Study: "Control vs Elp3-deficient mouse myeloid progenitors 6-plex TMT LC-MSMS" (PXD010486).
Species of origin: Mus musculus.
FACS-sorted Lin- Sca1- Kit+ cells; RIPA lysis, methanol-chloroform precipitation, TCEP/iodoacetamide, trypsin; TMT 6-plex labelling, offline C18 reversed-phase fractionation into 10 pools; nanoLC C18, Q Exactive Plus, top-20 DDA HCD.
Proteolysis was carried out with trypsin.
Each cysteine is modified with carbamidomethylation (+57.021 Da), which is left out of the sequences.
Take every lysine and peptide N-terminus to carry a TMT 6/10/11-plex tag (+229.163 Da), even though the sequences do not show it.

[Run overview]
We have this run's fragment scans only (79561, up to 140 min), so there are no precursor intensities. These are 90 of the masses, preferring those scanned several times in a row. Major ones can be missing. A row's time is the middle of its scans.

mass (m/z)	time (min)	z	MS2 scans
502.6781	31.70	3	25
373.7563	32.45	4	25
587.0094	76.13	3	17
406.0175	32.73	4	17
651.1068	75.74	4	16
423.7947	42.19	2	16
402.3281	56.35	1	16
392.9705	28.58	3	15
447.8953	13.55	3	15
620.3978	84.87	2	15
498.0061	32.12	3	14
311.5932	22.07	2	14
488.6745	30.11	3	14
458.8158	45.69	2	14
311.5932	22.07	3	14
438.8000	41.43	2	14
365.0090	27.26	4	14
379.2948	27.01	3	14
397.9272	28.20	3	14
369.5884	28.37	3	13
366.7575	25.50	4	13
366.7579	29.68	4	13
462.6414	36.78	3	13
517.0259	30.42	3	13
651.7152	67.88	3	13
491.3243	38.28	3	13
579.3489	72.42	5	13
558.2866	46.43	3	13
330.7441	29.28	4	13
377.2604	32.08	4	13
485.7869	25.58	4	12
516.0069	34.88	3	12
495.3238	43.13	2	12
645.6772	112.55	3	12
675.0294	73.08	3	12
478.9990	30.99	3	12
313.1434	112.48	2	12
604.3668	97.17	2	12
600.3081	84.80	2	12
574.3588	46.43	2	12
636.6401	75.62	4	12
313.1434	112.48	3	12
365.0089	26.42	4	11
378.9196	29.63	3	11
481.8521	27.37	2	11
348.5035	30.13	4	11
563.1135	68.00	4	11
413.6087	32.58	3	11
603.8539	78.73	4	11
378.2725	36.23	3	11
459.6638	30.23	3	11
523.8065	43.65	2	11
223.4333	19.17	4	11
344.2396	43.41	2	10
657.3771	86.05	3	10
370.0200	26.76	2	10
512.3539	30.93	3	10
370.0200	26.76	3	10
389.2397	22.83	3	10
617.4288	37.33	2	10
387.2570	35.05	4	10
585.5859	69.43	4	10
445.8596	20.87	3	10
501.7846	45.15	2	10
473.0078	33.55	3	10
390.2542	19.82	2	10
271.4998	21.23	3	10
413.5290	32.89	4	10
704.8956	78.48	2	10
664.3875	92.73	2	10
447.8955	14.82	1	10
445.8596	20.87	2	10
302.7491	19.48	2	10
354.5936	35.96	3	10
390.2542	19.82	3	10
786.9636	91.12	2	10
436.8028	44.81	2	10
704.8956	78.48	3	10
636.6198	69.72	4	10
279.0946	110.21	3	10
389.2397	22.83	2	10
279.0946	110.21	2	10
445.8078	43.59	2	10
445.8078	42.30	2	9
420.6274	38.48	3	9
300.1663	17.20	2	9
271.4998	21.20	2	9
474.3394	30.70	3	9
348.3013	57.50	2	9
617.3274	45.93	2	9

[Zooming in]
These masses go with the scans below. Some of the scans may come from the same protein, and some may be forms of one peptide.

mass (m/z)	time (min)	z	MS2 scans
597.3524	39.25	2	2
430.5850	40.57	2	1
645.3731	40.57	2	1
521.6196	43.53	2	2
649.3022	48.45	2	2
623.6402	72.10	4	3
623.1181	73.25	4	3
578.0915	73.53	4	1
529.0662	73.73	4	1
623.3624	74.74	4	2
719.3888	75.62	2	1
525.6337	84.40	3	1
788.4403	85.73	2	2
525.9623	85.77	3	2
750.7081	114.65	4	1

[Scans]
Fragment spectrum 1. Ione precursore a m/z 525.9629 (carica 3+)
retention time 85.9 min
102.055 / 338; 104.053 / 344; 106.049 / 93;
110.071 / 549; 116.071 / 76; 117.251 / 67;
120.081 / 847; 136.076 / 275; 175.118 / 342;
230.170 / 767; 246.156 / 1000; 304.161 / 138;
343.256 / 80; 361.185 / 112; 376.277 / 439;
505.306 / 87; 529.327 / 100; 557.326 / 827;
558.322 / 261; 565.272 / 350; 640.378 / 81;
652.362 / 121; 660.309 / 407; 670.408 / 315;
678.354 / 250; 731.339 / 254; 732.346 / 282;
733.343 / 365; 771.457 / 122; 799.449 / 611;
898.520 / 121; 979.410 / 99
Peptide candidates:
  VGGNIEVLGFN[Deamidated]AR | very high
Source protein: Chromodomain-helicase-DNA-binding protein 4 (Chd4, Q6PDQ2) (or a close relative)
Interpreted peaks:
  102.055 imm. E
  120.081 imm. F
  175.118 y1
  230.170 whole tag
  246.156 y2
  361.185 y3
  529.327 a4
  557.326 b4
  565.272 y5
  670.408 b5
  678.354 y6
  771.457 a6
  799.449 b6
  898.520 b7

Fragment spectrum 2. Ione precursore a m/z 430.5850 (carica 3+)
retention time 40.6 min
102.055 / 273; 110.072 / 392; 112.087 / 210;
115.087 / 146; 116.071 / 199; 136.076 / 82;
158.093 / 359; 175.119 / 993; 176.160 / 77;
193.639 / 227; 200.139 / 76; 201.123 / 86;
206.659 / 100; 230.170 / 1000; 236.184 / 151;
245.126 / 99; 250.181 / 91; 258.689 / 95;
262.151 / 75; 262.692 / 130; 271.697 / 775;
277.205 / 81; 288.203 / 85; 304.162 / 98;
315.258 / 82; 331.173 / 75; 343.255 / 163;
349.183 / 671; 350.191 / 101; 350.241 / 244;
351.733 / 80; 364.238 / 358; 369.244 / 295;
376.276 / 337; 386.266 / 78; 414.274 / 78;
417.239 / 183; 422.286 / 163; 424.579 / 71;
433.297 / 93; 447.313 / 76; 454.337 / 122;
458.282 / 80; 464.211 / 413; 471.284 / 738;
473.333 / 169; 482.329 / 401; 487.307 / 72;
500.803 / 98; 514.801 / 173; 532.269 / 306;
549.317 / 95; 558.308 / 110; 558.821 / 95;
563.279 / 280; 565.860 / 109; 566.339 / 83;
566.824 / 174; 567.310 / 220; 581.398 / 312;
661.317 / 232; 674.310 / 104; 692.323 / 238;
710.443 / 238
Peptide candidates:
  RLVEVDSSR | very high
Source protein: Lamin-B2 (Lmnb2, P21619)
Interpreted peaks:
  102.055 imm. E
  112.087 imm. R-NH3
  158.093 y1-NH3
  175.119 y1
  193.639 b1^2+
  230.170 whole tag
  245.126 y2-NH3
  250.181 b2^2+
  262.151 y2
  331.173 y3-H2O
  349.183 y3
  364.238 b4^2+
  424.579 prec-H2O^3+
  464.211 y4
  471.284 b6^2+
  482.329 b2-NH3
  514.801 b7^2+
  549.317 b8-H2O^2+
  563.279 y5
  581.398 b3-NH3
  674.310 y6-H2O
  692.323 y6
  710.443 b4-NH3

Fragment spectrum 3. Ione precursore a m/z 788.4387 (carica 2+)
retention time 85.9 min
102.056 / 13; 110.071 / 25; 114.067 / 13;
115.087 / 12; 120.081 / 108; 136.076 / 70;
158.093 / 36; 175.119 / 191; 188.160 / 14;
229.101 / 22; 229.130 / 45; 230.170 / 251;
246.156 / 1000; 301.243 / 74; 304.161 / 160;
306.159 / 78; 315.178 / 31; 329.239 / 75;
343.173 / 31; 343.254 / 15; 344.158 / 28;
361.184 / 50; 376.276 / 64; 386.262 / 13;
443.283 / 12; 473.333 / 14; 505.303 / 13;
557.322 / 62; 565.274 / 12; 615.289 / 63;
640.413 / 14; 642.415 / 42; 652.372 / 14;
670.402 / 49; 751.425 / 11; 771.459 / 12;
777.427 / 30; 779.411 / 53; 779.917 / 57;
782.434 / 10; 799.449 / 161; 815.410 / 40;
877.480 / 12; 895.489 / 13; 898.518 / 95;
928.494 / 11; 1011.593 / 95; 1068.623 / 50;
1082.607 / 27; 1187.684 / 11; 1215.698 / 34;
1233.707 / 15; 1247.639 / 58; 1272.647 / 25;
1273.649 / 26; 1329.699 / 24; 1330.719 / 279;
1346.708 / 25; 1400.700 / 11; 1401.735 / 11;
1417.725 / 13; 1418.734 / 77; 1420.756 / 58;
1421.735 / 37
Same neutral mass as scan 1, in a different charge state and at about the same time. The peaks in common include scan 1's b4, b5, b6, b7, y1, y2, y3 and y5.
Peptide candidates:
  VGGNIEVLGFN[Deamidated]AR | very high
Source protein: Chromodomain-helicase-DNA-binding protein 4 (Chd4, Q6PDQ2) (or a close relative)
Interpreted peaks:
  102.056 imm. E
  120.081 imm. F
  158.093 y1-NH3
  175.119 y1
  229.130 y2-NH3
  230.170 whole tag
  246.156 y2
  301.243 a1
  329.239 b1
  343.173 y3-H2O
  344.158 y3-NH3
  361.184 y3
  386.262 b2
  443.283 b3
  557.322 b4
  565.274 y5
  642.415 a5
  670.402 b5
  771.459 a6
  777.427 y7
  779.917 prec-NH3^2+
  782.434 b6-NH3
  799.449 b6
  898.518 b7
  1011.593 b8
  1068.623 b9
  1215.698 b10
  1247.639 y12
  1330.719 b11

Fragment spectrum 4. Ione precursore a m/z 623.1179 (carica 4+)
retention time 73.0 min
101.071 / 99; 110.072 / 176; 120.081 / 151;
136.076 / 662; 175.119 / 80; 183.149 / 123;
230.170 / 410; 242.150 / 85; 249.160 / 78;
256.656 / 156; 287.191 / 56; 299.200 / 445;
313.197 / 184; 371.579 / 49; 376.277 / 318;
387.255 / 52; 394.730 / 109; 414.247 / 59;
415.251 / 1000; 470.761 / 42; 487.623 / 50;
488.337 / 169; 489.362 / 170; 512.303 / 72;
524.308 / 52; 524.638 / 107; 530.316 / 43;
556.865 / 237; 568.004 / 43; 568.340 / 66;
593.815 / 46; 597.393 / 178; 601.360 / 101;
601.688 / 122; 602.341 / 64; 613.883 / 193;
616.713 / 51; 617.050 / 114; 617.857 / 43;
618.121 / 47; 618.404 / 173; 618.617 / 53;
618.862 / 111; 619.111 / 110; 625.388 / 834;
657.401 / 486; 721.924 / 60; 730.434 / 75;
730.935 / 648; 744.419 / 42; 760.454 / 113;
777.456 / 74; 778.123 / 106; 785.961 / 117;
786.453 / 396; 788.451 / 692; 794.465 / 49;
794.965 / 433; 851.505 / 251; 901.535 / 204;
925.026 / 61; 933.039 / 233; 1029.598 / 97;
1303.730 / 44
Peptide candidates:
  GQPIYIQFSNHKELK | very high
Source protein: Polypyrimidine tract-binding protein 1 (Ptbp1, P17225)
Interpreted peaks:
  101.071 imm. Q
  110.072 imm. H
  120.081 imm. F
  136.076 imm. Y
  230.170 whole tag
  242.150 internal IQ
  287.191 b1
  371.579 y5^3+
  376.277 y1
  387.255 a2
  415.251 b2
  487.623 y8^3+
  488.337 y4^2+
  489.362 y2
  512.303 b3
  530.316 y9^3+
  556.865 y5^2+
  568.004 y10^3+
  568.340 y10^3+ iso1
  597.393 a4
  613.883 y6^2+
  618.404 y3
  618.617 prec-H2O^4+
  618.862 prec-NH3^4+
  619.111 prec-NH3^4+ iso1
  625.388 b4
  657.401 y7^2+
  721.924 y8-H2O^2+
  730.935 y8^2+
  760.454 a5
  785.961 y9-H2O^2+
  786.453 y9-NH3^2+
  788.451 b5
  794.965 y9^2+
  851.505 y10^2+
  901.535 b6
  933.039 y11^2+
  1029.598 b7

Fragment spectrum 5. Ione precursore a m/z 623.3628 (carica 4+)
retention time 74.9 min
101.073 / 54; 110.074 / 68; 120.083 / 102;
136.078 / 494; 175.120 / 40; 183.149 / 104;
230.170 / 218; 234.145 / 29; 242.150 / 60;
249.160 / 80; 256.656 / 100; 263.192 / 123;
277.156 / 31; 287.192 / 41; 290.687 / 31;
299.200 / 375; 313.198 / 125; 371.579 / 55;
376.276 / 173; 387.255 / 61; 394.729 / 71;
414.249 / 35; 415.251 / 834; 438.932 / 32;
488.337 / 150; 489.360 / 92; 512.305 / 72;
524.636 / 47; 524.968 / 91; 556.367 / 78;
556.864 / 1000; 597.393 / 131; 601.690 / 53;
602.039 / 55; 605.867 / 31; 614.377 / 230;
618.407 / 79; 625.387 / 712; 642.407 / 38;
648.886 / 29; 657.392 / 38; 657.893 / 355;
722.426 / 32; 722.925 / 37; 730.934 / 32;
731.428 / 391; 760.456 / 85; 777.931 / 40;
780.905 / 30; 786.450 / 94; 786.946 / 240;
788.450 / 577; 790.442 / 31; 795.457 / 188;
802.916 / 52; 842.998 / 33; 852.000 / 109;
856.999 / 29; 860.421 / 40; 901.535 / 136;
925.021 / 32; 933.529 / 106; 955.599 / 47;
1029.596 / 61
Against scan 4, this peptide measures about 0.98 Da heavier. Shared peaks include that scan's b6, b7, y1, y2, y3, y4^2+, y5^2+ and y5^3+. Shifted by that mass, divided by the ion's charge: that scan's y6^2+ to 614.377, y7^2+ to 657.893, y8^2+ to 731.428, y9^2+ to 795.457, y10^2+ to 852.000.
Peptide candidates:
  GQPIYIQFSN[Deamidated]HKELK | very high
Source protein: Polypyrimidine tract-binding protein 1 (Ptbp1, P17225)
Interpreted peaks:
  110.074 imm. H
  120.083 imm. F
  136.078 imm. Y
  230.170 whole tag
  242.150 internal IQ
  249.160 internal IY-CO
  277.156 internal IY
  287.192 b1
  371.579 y5^3+
  376.276 y1
  387.255 a2
  415.251 b2
  438.932 y7^3+
  488.337 y4^2+
  489.360 y2
  512.305 b3
  556.864 y5^2+
  597.393 a4
  605.867 y6-NH3^2+
  614.377 y6^2+
  618.407 y3
  625.387 b4
  648.886 y7-H2O^2+
  657.893 y7^2+
  722.426 y8-H2O^2+
  722.925 y8-H2O^2+ iso1
  731.428 y8^2+
  760.456 a5
  786.450 y9-H2O^2+
  786.946 y9-NH3^2+
  788.450 b5
  795.457 y9^2+
  842.998 y10-H2O^2+
  852.000 y10^2+
  901.535 b6
  925.021 y11-NH3^2+
  933.529 y11^2+
  1029.596 b7

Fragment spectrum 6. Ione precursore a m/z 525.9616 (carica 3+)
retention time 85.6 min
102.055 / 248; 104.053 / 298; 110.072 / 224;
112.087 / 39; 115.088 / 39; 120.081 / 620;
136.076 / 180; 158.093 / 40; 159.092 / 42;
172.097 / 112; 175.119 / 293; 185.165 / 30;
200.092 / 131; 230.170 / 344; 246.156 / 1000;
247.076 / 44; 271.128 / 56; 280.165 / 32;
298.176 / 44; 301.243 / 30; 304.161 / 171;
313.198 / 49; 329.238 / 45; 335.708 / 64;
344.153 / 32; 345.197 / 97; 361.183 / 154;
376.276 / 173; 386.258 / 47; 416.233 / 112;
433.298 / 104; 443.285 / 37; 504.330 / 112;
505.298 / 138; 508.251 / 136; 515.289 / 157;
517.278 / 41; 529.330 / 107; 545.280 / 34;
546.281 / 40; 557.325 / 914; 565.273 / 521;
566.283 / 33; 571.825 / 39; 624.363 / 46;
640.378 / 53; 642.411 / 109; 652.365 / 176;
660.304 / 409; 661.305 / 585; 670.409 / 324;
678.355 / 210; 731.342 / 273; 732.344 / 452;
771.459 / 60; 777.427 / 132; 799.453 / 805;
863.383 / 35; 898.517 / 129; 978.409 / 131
The same neutral mass as scan 3, in a different charge state and at about the same time. Shared peaks include scan 3's b5, b6, b7, y1, y2, y3, y5 and y7.
Peptide candidates:
  VGGNIEVLGFN[Deamidated]AR | very high
Source protein: Chromodomain-helicase-DNA-binding protein 4 (Chd4, Q6PDQ2) (or a close relative)
Interpreted peaks:
  102.055 imm. E
  112.087 imm. R-NH3
  120.081 imm. F
  158.093 y1-NH3
  175.119 y1
  230.170 whole tag
  246.156 y2
  301.243 a1
  329.238 b1
  344.153 y3-NH3
  361.183 y3
  386.258 b2
  443.285 b3
  508.251 y4
  529.330 a4
  557.325 b4
  565.273 y5
  642.411 a5
  670.409 b5
  678.355 y6
  771.459 a6
  777.427 y7
  799.453 b6
  898.517 b7

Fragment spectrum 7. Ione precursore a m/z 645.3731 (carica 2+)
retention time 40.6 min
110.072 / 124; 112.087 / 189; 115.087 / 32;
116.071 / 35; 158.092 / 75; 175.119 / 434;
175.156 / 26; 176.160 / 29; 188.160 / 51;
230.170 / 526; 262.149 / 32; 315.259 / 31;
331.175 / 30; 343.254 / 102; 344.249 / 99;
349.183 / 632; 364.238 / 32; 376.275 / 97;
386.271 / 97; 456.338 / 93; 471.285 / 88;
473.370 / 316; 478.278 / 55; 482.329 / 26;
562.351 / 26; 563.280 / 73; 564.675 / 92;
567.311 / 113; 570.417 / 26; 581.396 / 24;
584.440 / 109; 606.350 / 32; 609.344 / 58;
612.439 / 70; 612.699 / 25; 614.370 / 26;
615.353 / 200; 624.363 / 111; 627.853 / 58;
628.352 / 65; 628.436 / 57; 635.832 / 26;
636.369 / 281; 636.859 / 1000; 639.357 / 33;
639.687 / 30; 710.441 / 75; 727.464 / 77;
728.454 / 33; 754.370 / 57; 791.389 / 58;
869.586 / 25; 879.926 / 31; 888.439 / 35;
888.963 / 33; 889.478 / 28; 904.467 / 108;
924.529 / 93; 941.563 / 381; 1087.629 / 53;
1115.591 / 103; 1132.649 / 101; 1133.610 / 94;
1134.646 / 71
The same neutral mass as scan 2, in a different charge state and at about the same time. Recurring here: that scan's b4^2+, b6^2+, y1, y2, y3 and y5.
Peptide candidates:
  RLVEVDSSR | very high
Source protein: Lamin-B2 (Lmnb2, P21619)
Interpreted peaks:
  112.087 imm. R-NH3
  158.092 y1-NH3
  175.119 y1
  230.170 whole tag
  262.149 y2
  331.175 y3-H2O
  349.183 y3
  364.238 b4^2+
  386.271 b1
  471.285 b6^2+
  482.329 b2-NH3
  563.280 y5
  581.396 b3-NH3
  636.369 prec-H2O^2+
  636.859 prec-NH3^2+
  710.441 b4-NH3
  727.464 b4
  791.389 y7
  904.467 y8
  924.529 b6-NH3
  941.563 b6

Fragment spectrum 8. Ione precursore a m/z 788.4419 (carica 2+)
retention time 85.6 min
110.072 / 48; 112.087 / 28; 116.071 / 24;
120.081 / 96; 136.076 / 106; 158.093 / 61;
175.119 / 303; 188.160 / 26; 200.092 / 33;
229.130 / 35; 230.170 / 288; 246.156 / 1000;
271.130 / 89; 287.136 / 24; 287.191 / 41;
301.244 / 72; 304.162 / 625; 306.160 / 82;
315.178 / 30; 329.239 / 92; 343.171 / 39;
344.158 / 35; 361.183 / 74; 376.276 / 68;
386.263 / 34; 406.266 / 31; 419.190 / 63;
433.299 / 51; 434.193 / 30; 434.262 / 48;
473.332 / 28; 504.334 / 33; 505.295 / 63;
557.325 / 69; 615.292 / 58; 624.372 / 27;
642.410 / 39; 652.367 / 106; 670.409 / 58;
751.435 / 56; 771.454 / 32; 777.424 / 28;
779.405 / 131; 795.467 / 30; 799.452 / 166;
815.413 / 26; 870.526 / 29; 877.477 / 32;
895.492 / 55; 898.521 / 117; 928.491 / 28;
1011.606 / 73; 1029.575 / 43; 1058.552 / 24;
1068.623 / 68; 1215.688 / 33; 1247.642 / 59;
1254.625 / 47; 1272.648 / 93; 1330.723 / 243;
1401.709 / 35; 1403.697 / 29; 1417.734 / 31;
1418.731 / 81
The same neutral mass as scan 1, at another charge and at about the same time. The peaks in common include that scan's b4, b5, b6, b7, y1, y2 and y3.
Peptide candidates:
  VGGNIEVLGFN[Deamidated]AR | very high
Source protein: Chromodomain-helicase-DNA-binding protein 4 (Chd4, Q6PDQ2) (or a close relative)
Interpreted peaks:
  112.087 imm. R-NH3
  120.081 imm. F
  158.093 y1-NH3
  175.119 y1
  229.130 y2-NH3
  230.170 whole tag
  246.156 y2
  301.244 a1
  329.239 b1
  343.171 y3-H2O
  344.158 y3-NH3
  361.183 y3
  386.263 b2
  557.325 b4
  642.410 a5
  670.409 b5
  771.454 a6
  777.424 y7
  799.452 b6
  870.526 a7
  898.521 b7
  1011.606 b8
  1068.623 b9
  1215.688 b10
  1247.642 y12
  1330.723 b11

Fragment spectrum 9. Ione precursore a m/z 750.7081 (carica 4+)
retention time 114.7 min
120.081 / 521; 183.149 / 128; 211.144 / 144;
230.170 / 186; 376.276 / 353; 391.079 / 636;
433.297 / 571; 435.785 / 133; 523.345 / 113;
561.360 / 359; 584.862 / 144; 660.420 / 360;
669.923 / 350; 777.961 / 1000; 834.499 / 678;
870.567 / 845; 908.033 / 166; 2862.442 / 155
Peptide candidates:
  EIEKPIAVSELFTTLPIVQGK | very high
Source protein: Ribonuclease P protein subunit p30 (Rpp30, O88796)
Interpreted peaks:
  120.081 imm. F
  183.149 internal PI-CO
  211.144 internal PI
  230.170 whole tag
  376.276 y1
  433.297 y2
  435.785 y6^2+
  561.360 y3
  584.862 b6^2+
  660.420 y4
  669.923 b8^2+
  777.961 b10^2+
  834.499 b11^2+
  870.567 y6
  908.033 b12^2+

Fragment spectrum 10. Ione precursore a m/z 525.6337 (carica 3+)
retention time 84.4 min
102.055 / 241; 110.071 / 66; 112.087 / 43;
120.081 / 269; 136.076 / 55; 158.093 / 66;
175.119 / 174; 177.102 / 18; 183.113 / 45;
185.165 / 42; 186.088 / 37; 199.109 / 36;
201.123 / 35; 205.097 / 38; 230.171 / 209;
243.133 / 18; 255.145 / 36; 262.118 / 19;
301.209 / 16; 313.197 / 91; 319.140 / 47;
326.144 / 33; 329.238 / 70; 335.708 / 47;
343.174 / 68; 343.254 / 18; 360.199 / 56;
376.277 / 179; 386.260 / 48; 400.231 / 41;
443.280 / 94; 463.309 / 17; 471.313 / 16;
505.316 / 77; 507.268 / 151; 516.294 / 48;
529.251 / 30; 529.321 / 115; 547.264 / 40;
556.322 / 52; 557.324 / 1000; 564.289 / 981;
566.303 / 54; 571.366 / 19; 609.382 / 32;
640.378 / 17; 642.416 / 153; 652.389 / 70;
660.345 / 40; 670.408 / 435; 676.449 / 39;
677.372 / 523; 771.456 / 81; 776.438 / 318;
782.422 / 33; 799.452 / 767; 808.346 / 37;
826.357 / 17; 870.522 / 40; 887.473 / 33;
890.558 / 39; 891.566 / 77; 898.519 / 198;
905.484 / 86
Relative to scan 3, the neutral mass is about 0.98 Da lighter. Shared peaks include scan 3's b1, b2, b3, b4, b5, b6, b7 and y1. Moved by the same mass: that scan's y3 to 360.199, y5 to 564.289, y7 to 776.438.
Peptide candidates:
  VGGNIEVLGFNAR | very high
Source protein: Chromodomain-helicase-DNA-binding protein 4 (Chd4, Q6PDQ2) (or a close relative)
Interpreted peaks:
  102.055 imm. E
  112.087 imm. R-NH3
  120.081 imm. F
  158.093 y1-NH3
  175.119 y1
  177.102 internal GF-CO
  186.088 internal NA
  205.097 internal GF
  230.171 whole tag
  243.133 internal IE
  262.118 internal FN
  319.140 internal GFN
  329.238 b1
  343.174 y3-NH3
  360.199 y3
  386.260 b2
  443.280 b3
  507.268 y4
  547.264 y5-NH3
  557.324 b4
  564.289 y5
  642.416 a5
  660.345 y6-NH3
  670.408 b5
  677.372 y6
  771.456 a6
  776.438 y7
  782.422 b6-NH3
  799.452 b6
  870.522 a7
  887.473 y8-H2O
  898.519 b7
  905.484 y8

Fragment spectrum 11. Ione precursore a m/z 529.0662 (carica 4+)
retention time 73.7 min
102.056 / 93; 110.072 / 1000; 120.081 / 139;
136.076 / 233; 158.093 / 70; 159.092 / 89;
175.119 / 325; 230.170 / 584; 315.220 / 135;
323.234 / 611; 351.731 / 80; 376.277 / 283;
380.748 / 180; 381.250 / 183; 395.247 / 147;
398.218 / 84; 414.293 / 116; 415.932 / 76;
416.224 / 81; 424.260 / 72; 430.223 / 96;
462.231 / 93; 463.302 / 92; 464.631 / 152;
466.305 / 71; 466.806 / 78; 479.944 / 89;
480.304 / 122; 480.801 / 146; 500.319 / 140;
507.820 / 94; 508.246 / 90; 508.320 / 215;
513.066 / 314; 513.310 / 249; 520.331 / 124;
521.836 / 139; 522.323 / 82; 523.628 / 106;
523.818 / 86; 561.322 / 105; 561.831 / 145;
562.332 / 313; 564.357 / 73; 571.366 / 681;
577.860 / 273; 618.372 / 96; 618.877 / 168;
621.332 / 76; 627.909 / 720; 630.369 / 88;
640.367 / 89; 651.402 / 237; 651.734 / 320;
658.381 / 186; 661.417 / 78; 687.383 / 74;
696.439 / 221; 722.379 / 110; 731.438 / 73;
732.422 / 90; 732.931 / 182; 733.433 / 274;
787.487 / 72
Peptide candidates:
  M[Oxidation]MLTHLVVRPGLGSK | moderate
  MM[Oxidation]LTHLVVRPGLGSK | very low
Source protein: Chromodomain-helicase-DNA-binding protein 4 (Chd4, Q6PDQ2) (or a close relative)
Interpreted peaks (top candidate):
  110.072 imm. H
  230.170 whole tag
  376.277 y1
  381.250 y9^3+
  430.223 b5^2+
  464.631 y11^3+
  508.246 b2
  513.066 prec-CH4SO^4+
  520.331 y3
  521.836 y8^2+
  571.366 y9^2+
  621.332 b3
  627.909 y10^2+
  658.381 b4-CH4SO
  696.439 y11^2+
  722.379 b4
  787.487 y6

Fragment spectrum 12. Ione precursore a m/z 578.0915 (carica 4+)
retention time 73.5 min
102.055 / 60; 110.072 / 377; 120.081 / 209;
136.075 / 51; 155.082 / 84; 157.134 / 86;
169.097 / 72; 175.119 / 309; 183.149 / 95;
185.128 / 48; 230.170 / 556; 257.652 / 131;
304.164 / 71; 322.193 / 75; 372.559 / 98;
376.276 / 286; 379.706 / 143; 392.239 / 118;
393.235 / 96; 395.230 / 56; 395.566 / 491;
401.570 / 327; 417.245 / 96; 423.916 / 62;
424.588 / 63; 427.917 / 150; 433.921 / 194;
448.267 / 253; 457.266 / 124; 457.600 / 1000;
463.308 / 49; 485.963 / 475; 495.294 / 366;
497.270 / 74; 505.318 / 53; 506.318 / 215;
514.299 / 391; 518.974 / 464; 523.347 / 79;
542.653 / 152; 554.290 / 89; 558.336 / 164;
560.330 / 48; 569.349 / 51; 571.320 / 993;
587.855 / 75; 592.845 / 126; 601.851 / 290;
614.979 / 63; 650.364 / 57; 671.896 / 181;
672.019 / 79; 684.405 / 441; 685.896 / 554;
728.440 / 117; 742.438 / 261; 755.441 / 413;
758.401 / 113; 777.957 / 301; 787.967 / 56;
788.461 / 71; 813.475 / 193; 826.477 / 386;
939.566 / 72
Peptide candidates:
  YIHDKSPAIAALGPIER | very high
Source protein: Mitochondrial-processing peptidase subunit beta (Pmpcb, Q9CXT8)
Interpreted peaks:
  102.055 imm. E
  110.072 imm. H
  136.075 imm. Y
  155.082 internal GP
  157.134 internal AI-CO
  169.097 internal PA
  175.119 y1
  185.128 internal AI
  230.170 whole tag
  257.652 y4^2+
  304.164 y2
  322.193 b3^2+
  372.559 b5^3+
  379.706 b4^2+
  393.235 b1
  401.570 b6^3+
  417.245 y3
  433.921 b7^3+
  457.600 b8^3+
  495.294 b9^3+
  497.270 y4-NH3
  506.318 b2
  514.299 y4
  518.974 b10^3+
  542.653 b11^3+
  554.290 y5-NH3
  558.336 b5^2+
  571.320 y5
  592.845 b6-H2O^2+
  601.851 b6^2+
  684.405 y6
  685.896 b8^2+
  742.438 b9^2+
  755.441 y7
  758.401 b4
  777.957 b10^2+
  813.475 b11^2+
  826.477 y8
  939.566 y9

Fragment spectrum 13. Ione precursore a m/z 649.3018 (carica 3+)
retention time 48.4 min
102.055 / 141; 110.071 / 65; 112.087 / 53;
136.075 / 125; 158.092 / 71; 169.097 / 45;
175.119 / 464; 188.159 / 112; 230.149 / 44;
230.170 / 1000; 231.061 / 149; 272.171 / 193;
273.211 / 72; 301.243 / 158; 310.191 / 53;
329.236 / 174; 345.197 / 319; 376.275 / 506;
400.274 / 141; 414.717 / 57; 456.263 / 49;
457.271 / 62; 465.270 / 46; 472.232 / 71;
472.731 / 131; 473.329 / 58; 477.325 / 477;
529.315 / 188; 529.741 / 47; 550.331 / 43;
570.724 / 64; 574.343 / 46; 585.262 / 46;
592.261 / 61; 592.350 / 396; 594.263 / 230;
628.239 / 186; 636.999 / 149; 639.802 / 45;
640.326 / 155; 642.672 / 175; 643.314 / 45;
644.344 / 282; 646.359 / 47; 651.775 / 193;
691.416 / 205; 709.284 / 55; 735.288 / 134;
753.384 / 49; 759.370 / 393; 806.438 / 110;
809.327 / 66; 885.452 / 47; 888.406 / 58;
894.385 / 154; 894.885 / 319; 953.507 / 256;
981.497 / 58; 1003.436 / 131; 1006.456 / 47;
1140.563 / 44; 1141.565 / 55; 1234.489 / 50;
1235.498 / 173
Peptide candidates:
  VAEDDEDDDVDTK and a sodium ion in place of a proton (+21.982 Da), position not fixed by the fragments | high
Source protein: Prothymosin alpha (Ptma, P26350)
Interpreted peaks:
  102.055 imm. E
  230.170 whole tag
  231.061 internal DD
  301.243 a1
  329.236 b1
  376.275 y1
  400.274 b2
  472.232 y6^2+
  477.325 y2
  529.315 b3
  529.741 y7^2+
  574.343 y3-H2O
  585.262 y8-H2O^2+
  592.350 y3
  594.263 y8^2+
  644.344 b4
  651.775 y9^2+
  691.416 y4
  709.284 y10^2+
  759.370 b5
  806.438 y5
  809.327 y12^2+
  888.406 b6
  1003.436 b7

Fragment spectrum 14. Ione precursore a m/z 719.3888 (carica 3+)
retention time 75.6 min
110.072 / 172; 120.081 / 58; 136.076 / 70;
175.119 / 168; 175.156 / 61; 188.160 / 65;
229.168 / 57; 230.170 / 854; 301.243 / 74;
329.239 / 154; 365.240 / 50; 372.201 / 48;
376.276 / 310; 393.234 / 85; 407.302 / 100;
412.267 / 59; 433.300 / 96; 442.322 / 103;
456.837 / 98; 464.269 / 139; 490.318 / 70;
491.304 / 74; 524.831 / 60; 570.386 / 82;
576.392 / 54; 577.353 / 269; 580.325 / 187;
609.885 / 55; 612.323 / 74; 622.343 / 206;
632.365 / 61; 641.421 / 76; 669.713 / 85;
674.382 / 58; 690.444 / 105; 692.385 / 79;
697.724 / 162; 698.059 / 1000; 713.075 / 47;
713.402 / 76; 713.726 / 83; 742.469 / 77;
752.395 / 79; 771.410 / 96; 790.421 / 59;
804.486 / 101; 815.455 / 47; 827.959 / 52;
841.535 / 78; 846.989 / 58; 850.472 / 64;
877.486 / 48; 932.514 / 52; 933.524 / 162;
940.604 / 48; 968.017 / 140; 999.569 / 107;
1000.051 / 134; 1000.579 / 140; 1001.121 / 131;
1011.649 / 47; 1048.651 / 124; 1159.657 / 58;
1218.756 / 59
Peptide candidates:
  YAILNEPFKGEM[Oxidation]NR | low
Source protein: Chromodomain-helicase-DNA-binding protein 4 (Chd4, Q6PDQ2), if the peptide is right
Interpreted peaks:
  120.081 imm. F
  136.076 imm. Y
  175.119 y1
  230.170 whole tag
  365.240 a1
  372.201 y3-CH4SO
  393.234 b1
  464.269 b2
  577.353 b3
  580.325 y8-CH4SO^2+
  612.323 y8^2+
  690.444 b4
  698.059 prec-CH4SO^3+
  713.726 prec-NH3^3+
  790.421 y11^2+
  804.486 b5
  933.524 b6
  1159.657 b8-H2O
Probably mixed in: VLQATVVAVGSGGKGK (3+), giving y1 376.276, y2 433.300, b2 442.322, b4 641.421, b5 742.469, b6 841.535, b7 940.604, y7 1048.651, y9 1218.756

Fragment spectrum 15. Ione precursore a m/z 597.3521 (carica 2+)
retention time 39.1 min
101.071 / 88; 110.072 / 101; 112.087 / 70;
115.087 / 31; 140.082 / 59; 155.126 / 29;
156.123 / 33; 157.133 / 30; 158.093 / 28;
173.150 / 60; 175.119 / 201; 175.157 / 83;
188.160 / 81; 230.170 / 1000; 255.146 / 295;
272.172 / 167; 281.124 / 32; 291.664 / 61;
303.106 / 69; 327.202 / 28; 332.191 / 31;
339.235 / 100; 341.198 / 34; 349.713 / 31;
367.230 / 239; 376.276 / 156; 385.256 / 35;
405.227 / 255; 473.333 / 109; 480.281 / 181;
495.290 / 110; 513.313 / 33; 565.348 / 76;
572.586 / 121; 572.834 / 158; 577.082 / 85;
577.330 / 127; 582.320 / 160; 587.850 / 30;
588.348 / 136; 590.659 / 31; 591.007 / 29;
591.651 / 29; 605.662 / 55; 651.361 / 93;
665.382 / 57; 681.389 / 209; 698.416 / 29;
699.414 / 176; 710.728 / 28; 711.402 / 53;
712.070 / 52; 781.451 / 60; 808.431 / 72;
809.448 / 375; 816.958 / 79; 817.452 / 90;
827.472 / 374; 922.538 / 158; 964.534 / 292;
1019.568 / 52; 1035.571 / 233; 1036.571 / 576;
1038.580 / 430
Peptide candidates:
  HQSVQLPR | very high
Source protein: Polypyrimidine tract-binding protein 1 (Ptbp1, P17225)
Interpreted peaks:
  101.071 imm. Q
  110.072 imm. H
  112.087 imm. R-NH3
  158.093 y1-NH3
  175.119 y1
  230.170 whole tag
  255.146 y2-NH3
  272.172 y2
  332.191 b4-H2O^2+
  339.235 a1
  341.198 b4^2+
  367.230 b1
  385.256 y3
  405.227 b5^2+
  495.290 b2
  513.313 y4
  582.320 b3
  588.348 prec-H2O^2+
  681.389 b4
  699.414 y6
  781.451 a5
  809.448 b5
  827.472 y7
  922.538 b6

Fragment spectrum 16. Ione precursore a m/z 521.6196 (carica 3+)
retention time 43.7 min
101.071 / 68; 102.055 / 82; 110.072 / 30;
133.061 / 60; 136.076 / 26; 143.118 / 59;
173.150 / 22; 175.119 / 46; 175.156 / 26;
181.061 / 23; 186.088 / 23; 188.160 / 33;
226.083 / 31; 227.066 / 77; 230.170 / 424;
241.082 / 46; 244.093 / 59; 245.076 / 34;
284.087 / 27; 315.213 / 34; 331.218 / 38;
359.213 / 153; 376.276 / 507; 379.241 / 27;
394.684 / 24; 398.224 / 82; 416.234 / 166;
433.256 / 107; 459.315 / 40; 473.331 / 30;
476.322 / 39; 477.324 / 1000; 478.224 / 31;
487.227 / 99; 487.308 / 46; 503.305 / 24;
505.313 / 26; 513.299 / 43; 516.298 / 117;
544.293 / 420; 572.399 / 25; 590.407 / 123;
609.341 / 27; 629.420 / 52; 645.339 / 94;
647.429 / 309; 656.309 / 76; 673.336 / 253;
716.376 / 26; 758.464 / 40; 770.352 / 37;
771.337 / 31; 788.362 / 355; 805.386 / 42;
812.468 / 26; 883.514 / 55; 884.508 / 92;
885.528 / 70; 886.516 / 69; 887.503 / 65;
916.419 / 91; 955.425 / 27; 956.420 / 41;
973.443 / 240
Peptide candidates:
  EGQEDQGLTK | very high
Source protein: Polypyrimidine tract-binding protein 1 (Ptbp1, P17225) (or a close relative)
Interpreted peaks:
  101.071 imm. Q
  102.055 imm. E
  186.088 internal GQ
  227.066 internal ED-H2O
  230.170 whole tag
  244.093 internal DQ
  245.076 internal ED
  315.213 y4-H2O^2+
  331.218 a1
  359.213 b1
  376.276 y1
  379.241 y5-H2O^2+
  398.224 b2-H2O
  416.234 b2
  459.315 y2-H2O
  477.324 y2
  516.298 a3
  544.293 b3
  572.399 y3-H2O
  590.407 y3
  629.420 y4-H2O
  645.339 a4
  647.429 y4
  656.309 b4-NH3
  673.336 b4
  758.464 y5-NH3
  770.352 b5-H2O
  771.337 b5-NH3
  788.362 b5
  916.419 b6
  955.425 b7-H2O
  956.420 b7-NH3
  973.443 b7

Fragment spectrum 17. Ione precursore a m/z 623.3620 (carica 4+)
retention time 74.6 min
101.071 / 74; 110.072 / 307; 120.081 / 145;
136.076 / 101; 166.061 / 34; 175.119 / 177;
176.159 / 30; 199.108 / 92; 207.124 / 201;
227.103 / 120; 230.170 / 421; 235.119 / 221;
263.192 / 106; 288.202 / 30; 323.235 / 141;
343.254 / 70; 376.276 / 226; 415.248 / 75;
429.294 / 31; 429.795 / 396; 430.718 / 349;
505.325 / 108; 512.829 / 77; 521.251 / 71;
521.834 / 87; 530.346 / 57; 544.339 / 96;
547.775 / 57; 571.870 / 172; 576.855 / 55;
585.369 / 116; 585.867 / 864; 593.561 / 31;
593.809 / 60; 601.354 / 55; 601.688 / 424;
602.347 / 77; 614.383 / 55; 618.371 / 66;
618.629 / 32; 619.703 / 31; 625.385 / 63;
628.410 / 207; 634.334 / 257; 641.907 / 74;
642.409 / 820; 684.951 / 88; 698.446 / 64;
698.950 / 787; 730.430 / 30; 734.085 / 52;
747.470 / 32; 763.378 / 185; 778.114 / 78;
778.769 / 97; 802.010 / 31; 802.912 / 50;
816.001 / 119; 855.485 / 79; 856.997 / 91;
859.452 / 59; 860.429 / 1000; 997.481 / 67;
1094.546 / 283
Peptide candidates:
  LTGKPSQILPHPELCSVR | very high
Source protein: Protein-lysine N-trimethyltransferase SMYD5 (Smyd5, Q3TYX3)
Interpreted peaks:
  101.071 imm. Q
  110.072 imm. H
  175.119 y1
  199.108 internal PE-CO
  207.124 internal PH-CO
  227.103 internal PE
  230.170 whole tag
  235.119 internal PH
  343.254 b1
  429.795 b4^2+
  430.718 y7^2+
  512.829 b6-H2O^2+
  521.251 y4
  521.834 b6^2+
  544.339 b11^3+
  547.775 y9^2+
  576.855 b7-H2O^2+
  585.867 b7^2+
  619.703 b13^3+
  634.334 y5
  642.409 b8^2+
  698.950 b9^2+
  747.470 b10^2+
  763.378 y6
  816.001 b11^2+
  860.429 y7
  997.481 y8
  1094.546 y9

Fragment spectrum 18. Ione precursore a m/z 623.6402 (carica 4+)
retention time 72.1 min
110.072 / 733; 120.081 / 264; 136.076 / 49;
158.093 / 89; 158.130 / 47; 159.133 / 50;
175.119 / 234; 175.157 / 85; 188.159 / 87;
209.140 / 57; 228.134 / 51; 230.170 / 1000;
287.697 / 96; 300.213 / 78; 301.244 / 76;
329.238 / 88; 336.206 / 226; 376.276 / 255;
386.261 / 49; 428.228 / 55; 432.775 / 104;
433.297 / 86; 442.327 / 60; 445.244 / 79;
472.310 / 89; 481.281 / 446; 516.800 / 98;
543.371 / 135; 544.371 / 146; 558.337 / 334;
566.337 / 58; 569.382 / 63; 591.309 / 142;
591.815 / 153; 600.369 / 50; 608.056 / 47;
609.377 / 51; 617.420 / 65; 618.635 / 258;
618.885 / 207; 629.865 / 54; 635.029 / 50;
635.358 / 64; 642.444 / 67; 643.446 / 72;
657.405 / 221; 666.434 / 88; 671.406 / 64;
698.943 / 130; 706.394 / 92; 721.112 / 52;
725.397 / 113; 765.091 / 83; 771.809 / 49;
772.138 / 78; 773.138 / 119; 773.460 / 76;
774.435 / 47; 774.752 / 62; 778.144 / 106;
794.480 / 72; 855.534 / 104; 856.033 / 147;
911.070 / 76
Peptide candidates:
  GLRN[Deamidated]DKDKPLPPLLAR | very low
Source protein: Chromodomain-helicase-DNA-binding protein 4 (Chd4, Q6PDQ2), if the peptide is right
Interpreted peaks:
  158.093 y1-NH3
  175.119 y1
  230.170 whole tag
  336.206 b4^2+
  569.382 y5
  609.377 b10^3+
  617.420 y9^2+
  629.865 b7^2+
  666.434 y6
  671.406 b4
  773.138 b15^3+
  911.070 y12^2+

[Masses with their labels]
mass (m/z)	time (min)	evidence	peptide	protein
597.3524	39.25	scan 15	HQSVQLPR	Ptbp1
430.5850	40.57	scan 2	RLVEVDSSR	Lmnb2
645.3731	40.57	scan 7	RLVEVDSSR	Lmnb2
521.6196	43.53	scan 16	EGQEDQGLTK	Ptbp1 (or a close relative)
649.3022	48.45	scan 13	VAEDDEDDDVDTK and a sodium ion in place of a proton (+21.982 Da), position not fixed by the fragments	Ptma
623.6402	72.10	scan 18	GLRN[Deamidated]DKDKPLPPLLAR (only a guess)	Chd4, if the peptide is right
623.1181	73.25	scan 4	GQPIYIQFSNHKELK	Ptbp1
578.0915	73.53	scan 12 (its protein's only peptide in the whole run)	YIHDKSPAIAALGPIER	Pmpcb (rests on one peptide)
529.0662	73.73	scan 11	M[Oxidation]MLTHLVVRPGLGSK (site uncertain)	Chd4 (or a close relative)
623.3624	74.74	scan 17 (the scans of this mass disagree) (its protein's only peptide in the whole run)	LTGKPSQILPHPELCSVR	Smyd5 (rests on one peptide)
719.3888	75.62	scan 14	YAILNEPFKGEM[Oxidation]NR (only a guess)	Chd4, if the peptide is right
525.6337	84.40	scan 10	VGGNIEVLGFNAR	Chd4 (or a close relative)
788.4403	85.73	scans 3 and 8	VGGNIEVLGFN[Deamidated]AR	Chd4 (or a close relative)
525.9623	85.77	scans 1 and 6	VGGNIEVLGFN[Deamidated]AR	Chd4 (or a close relative)
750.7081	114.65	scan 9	EIEKPIAVSELFTTLPIVQGK	Rpp30

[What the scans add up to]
- Scans 1, 3, 6, 8, 10 and 11: 2 peptides of Chromodomain-helicase-DNA-binding protein 4 (Chd4, Q6PDQ2). These scans cover residues 1185-1199 and 1400-1412 of its 1915 residues. Each could also come from a close relative. Scans 14 and 18 may belong here too.
- Scans 4, 5, 15 and 16: 3 peptides of Polypyrimidine tract-binding protein 1 (Ptbp1, P17225). These scans cover residues 122-136 and 435-452 of its 555 residues. 1 of the peptides could also come from a close relative.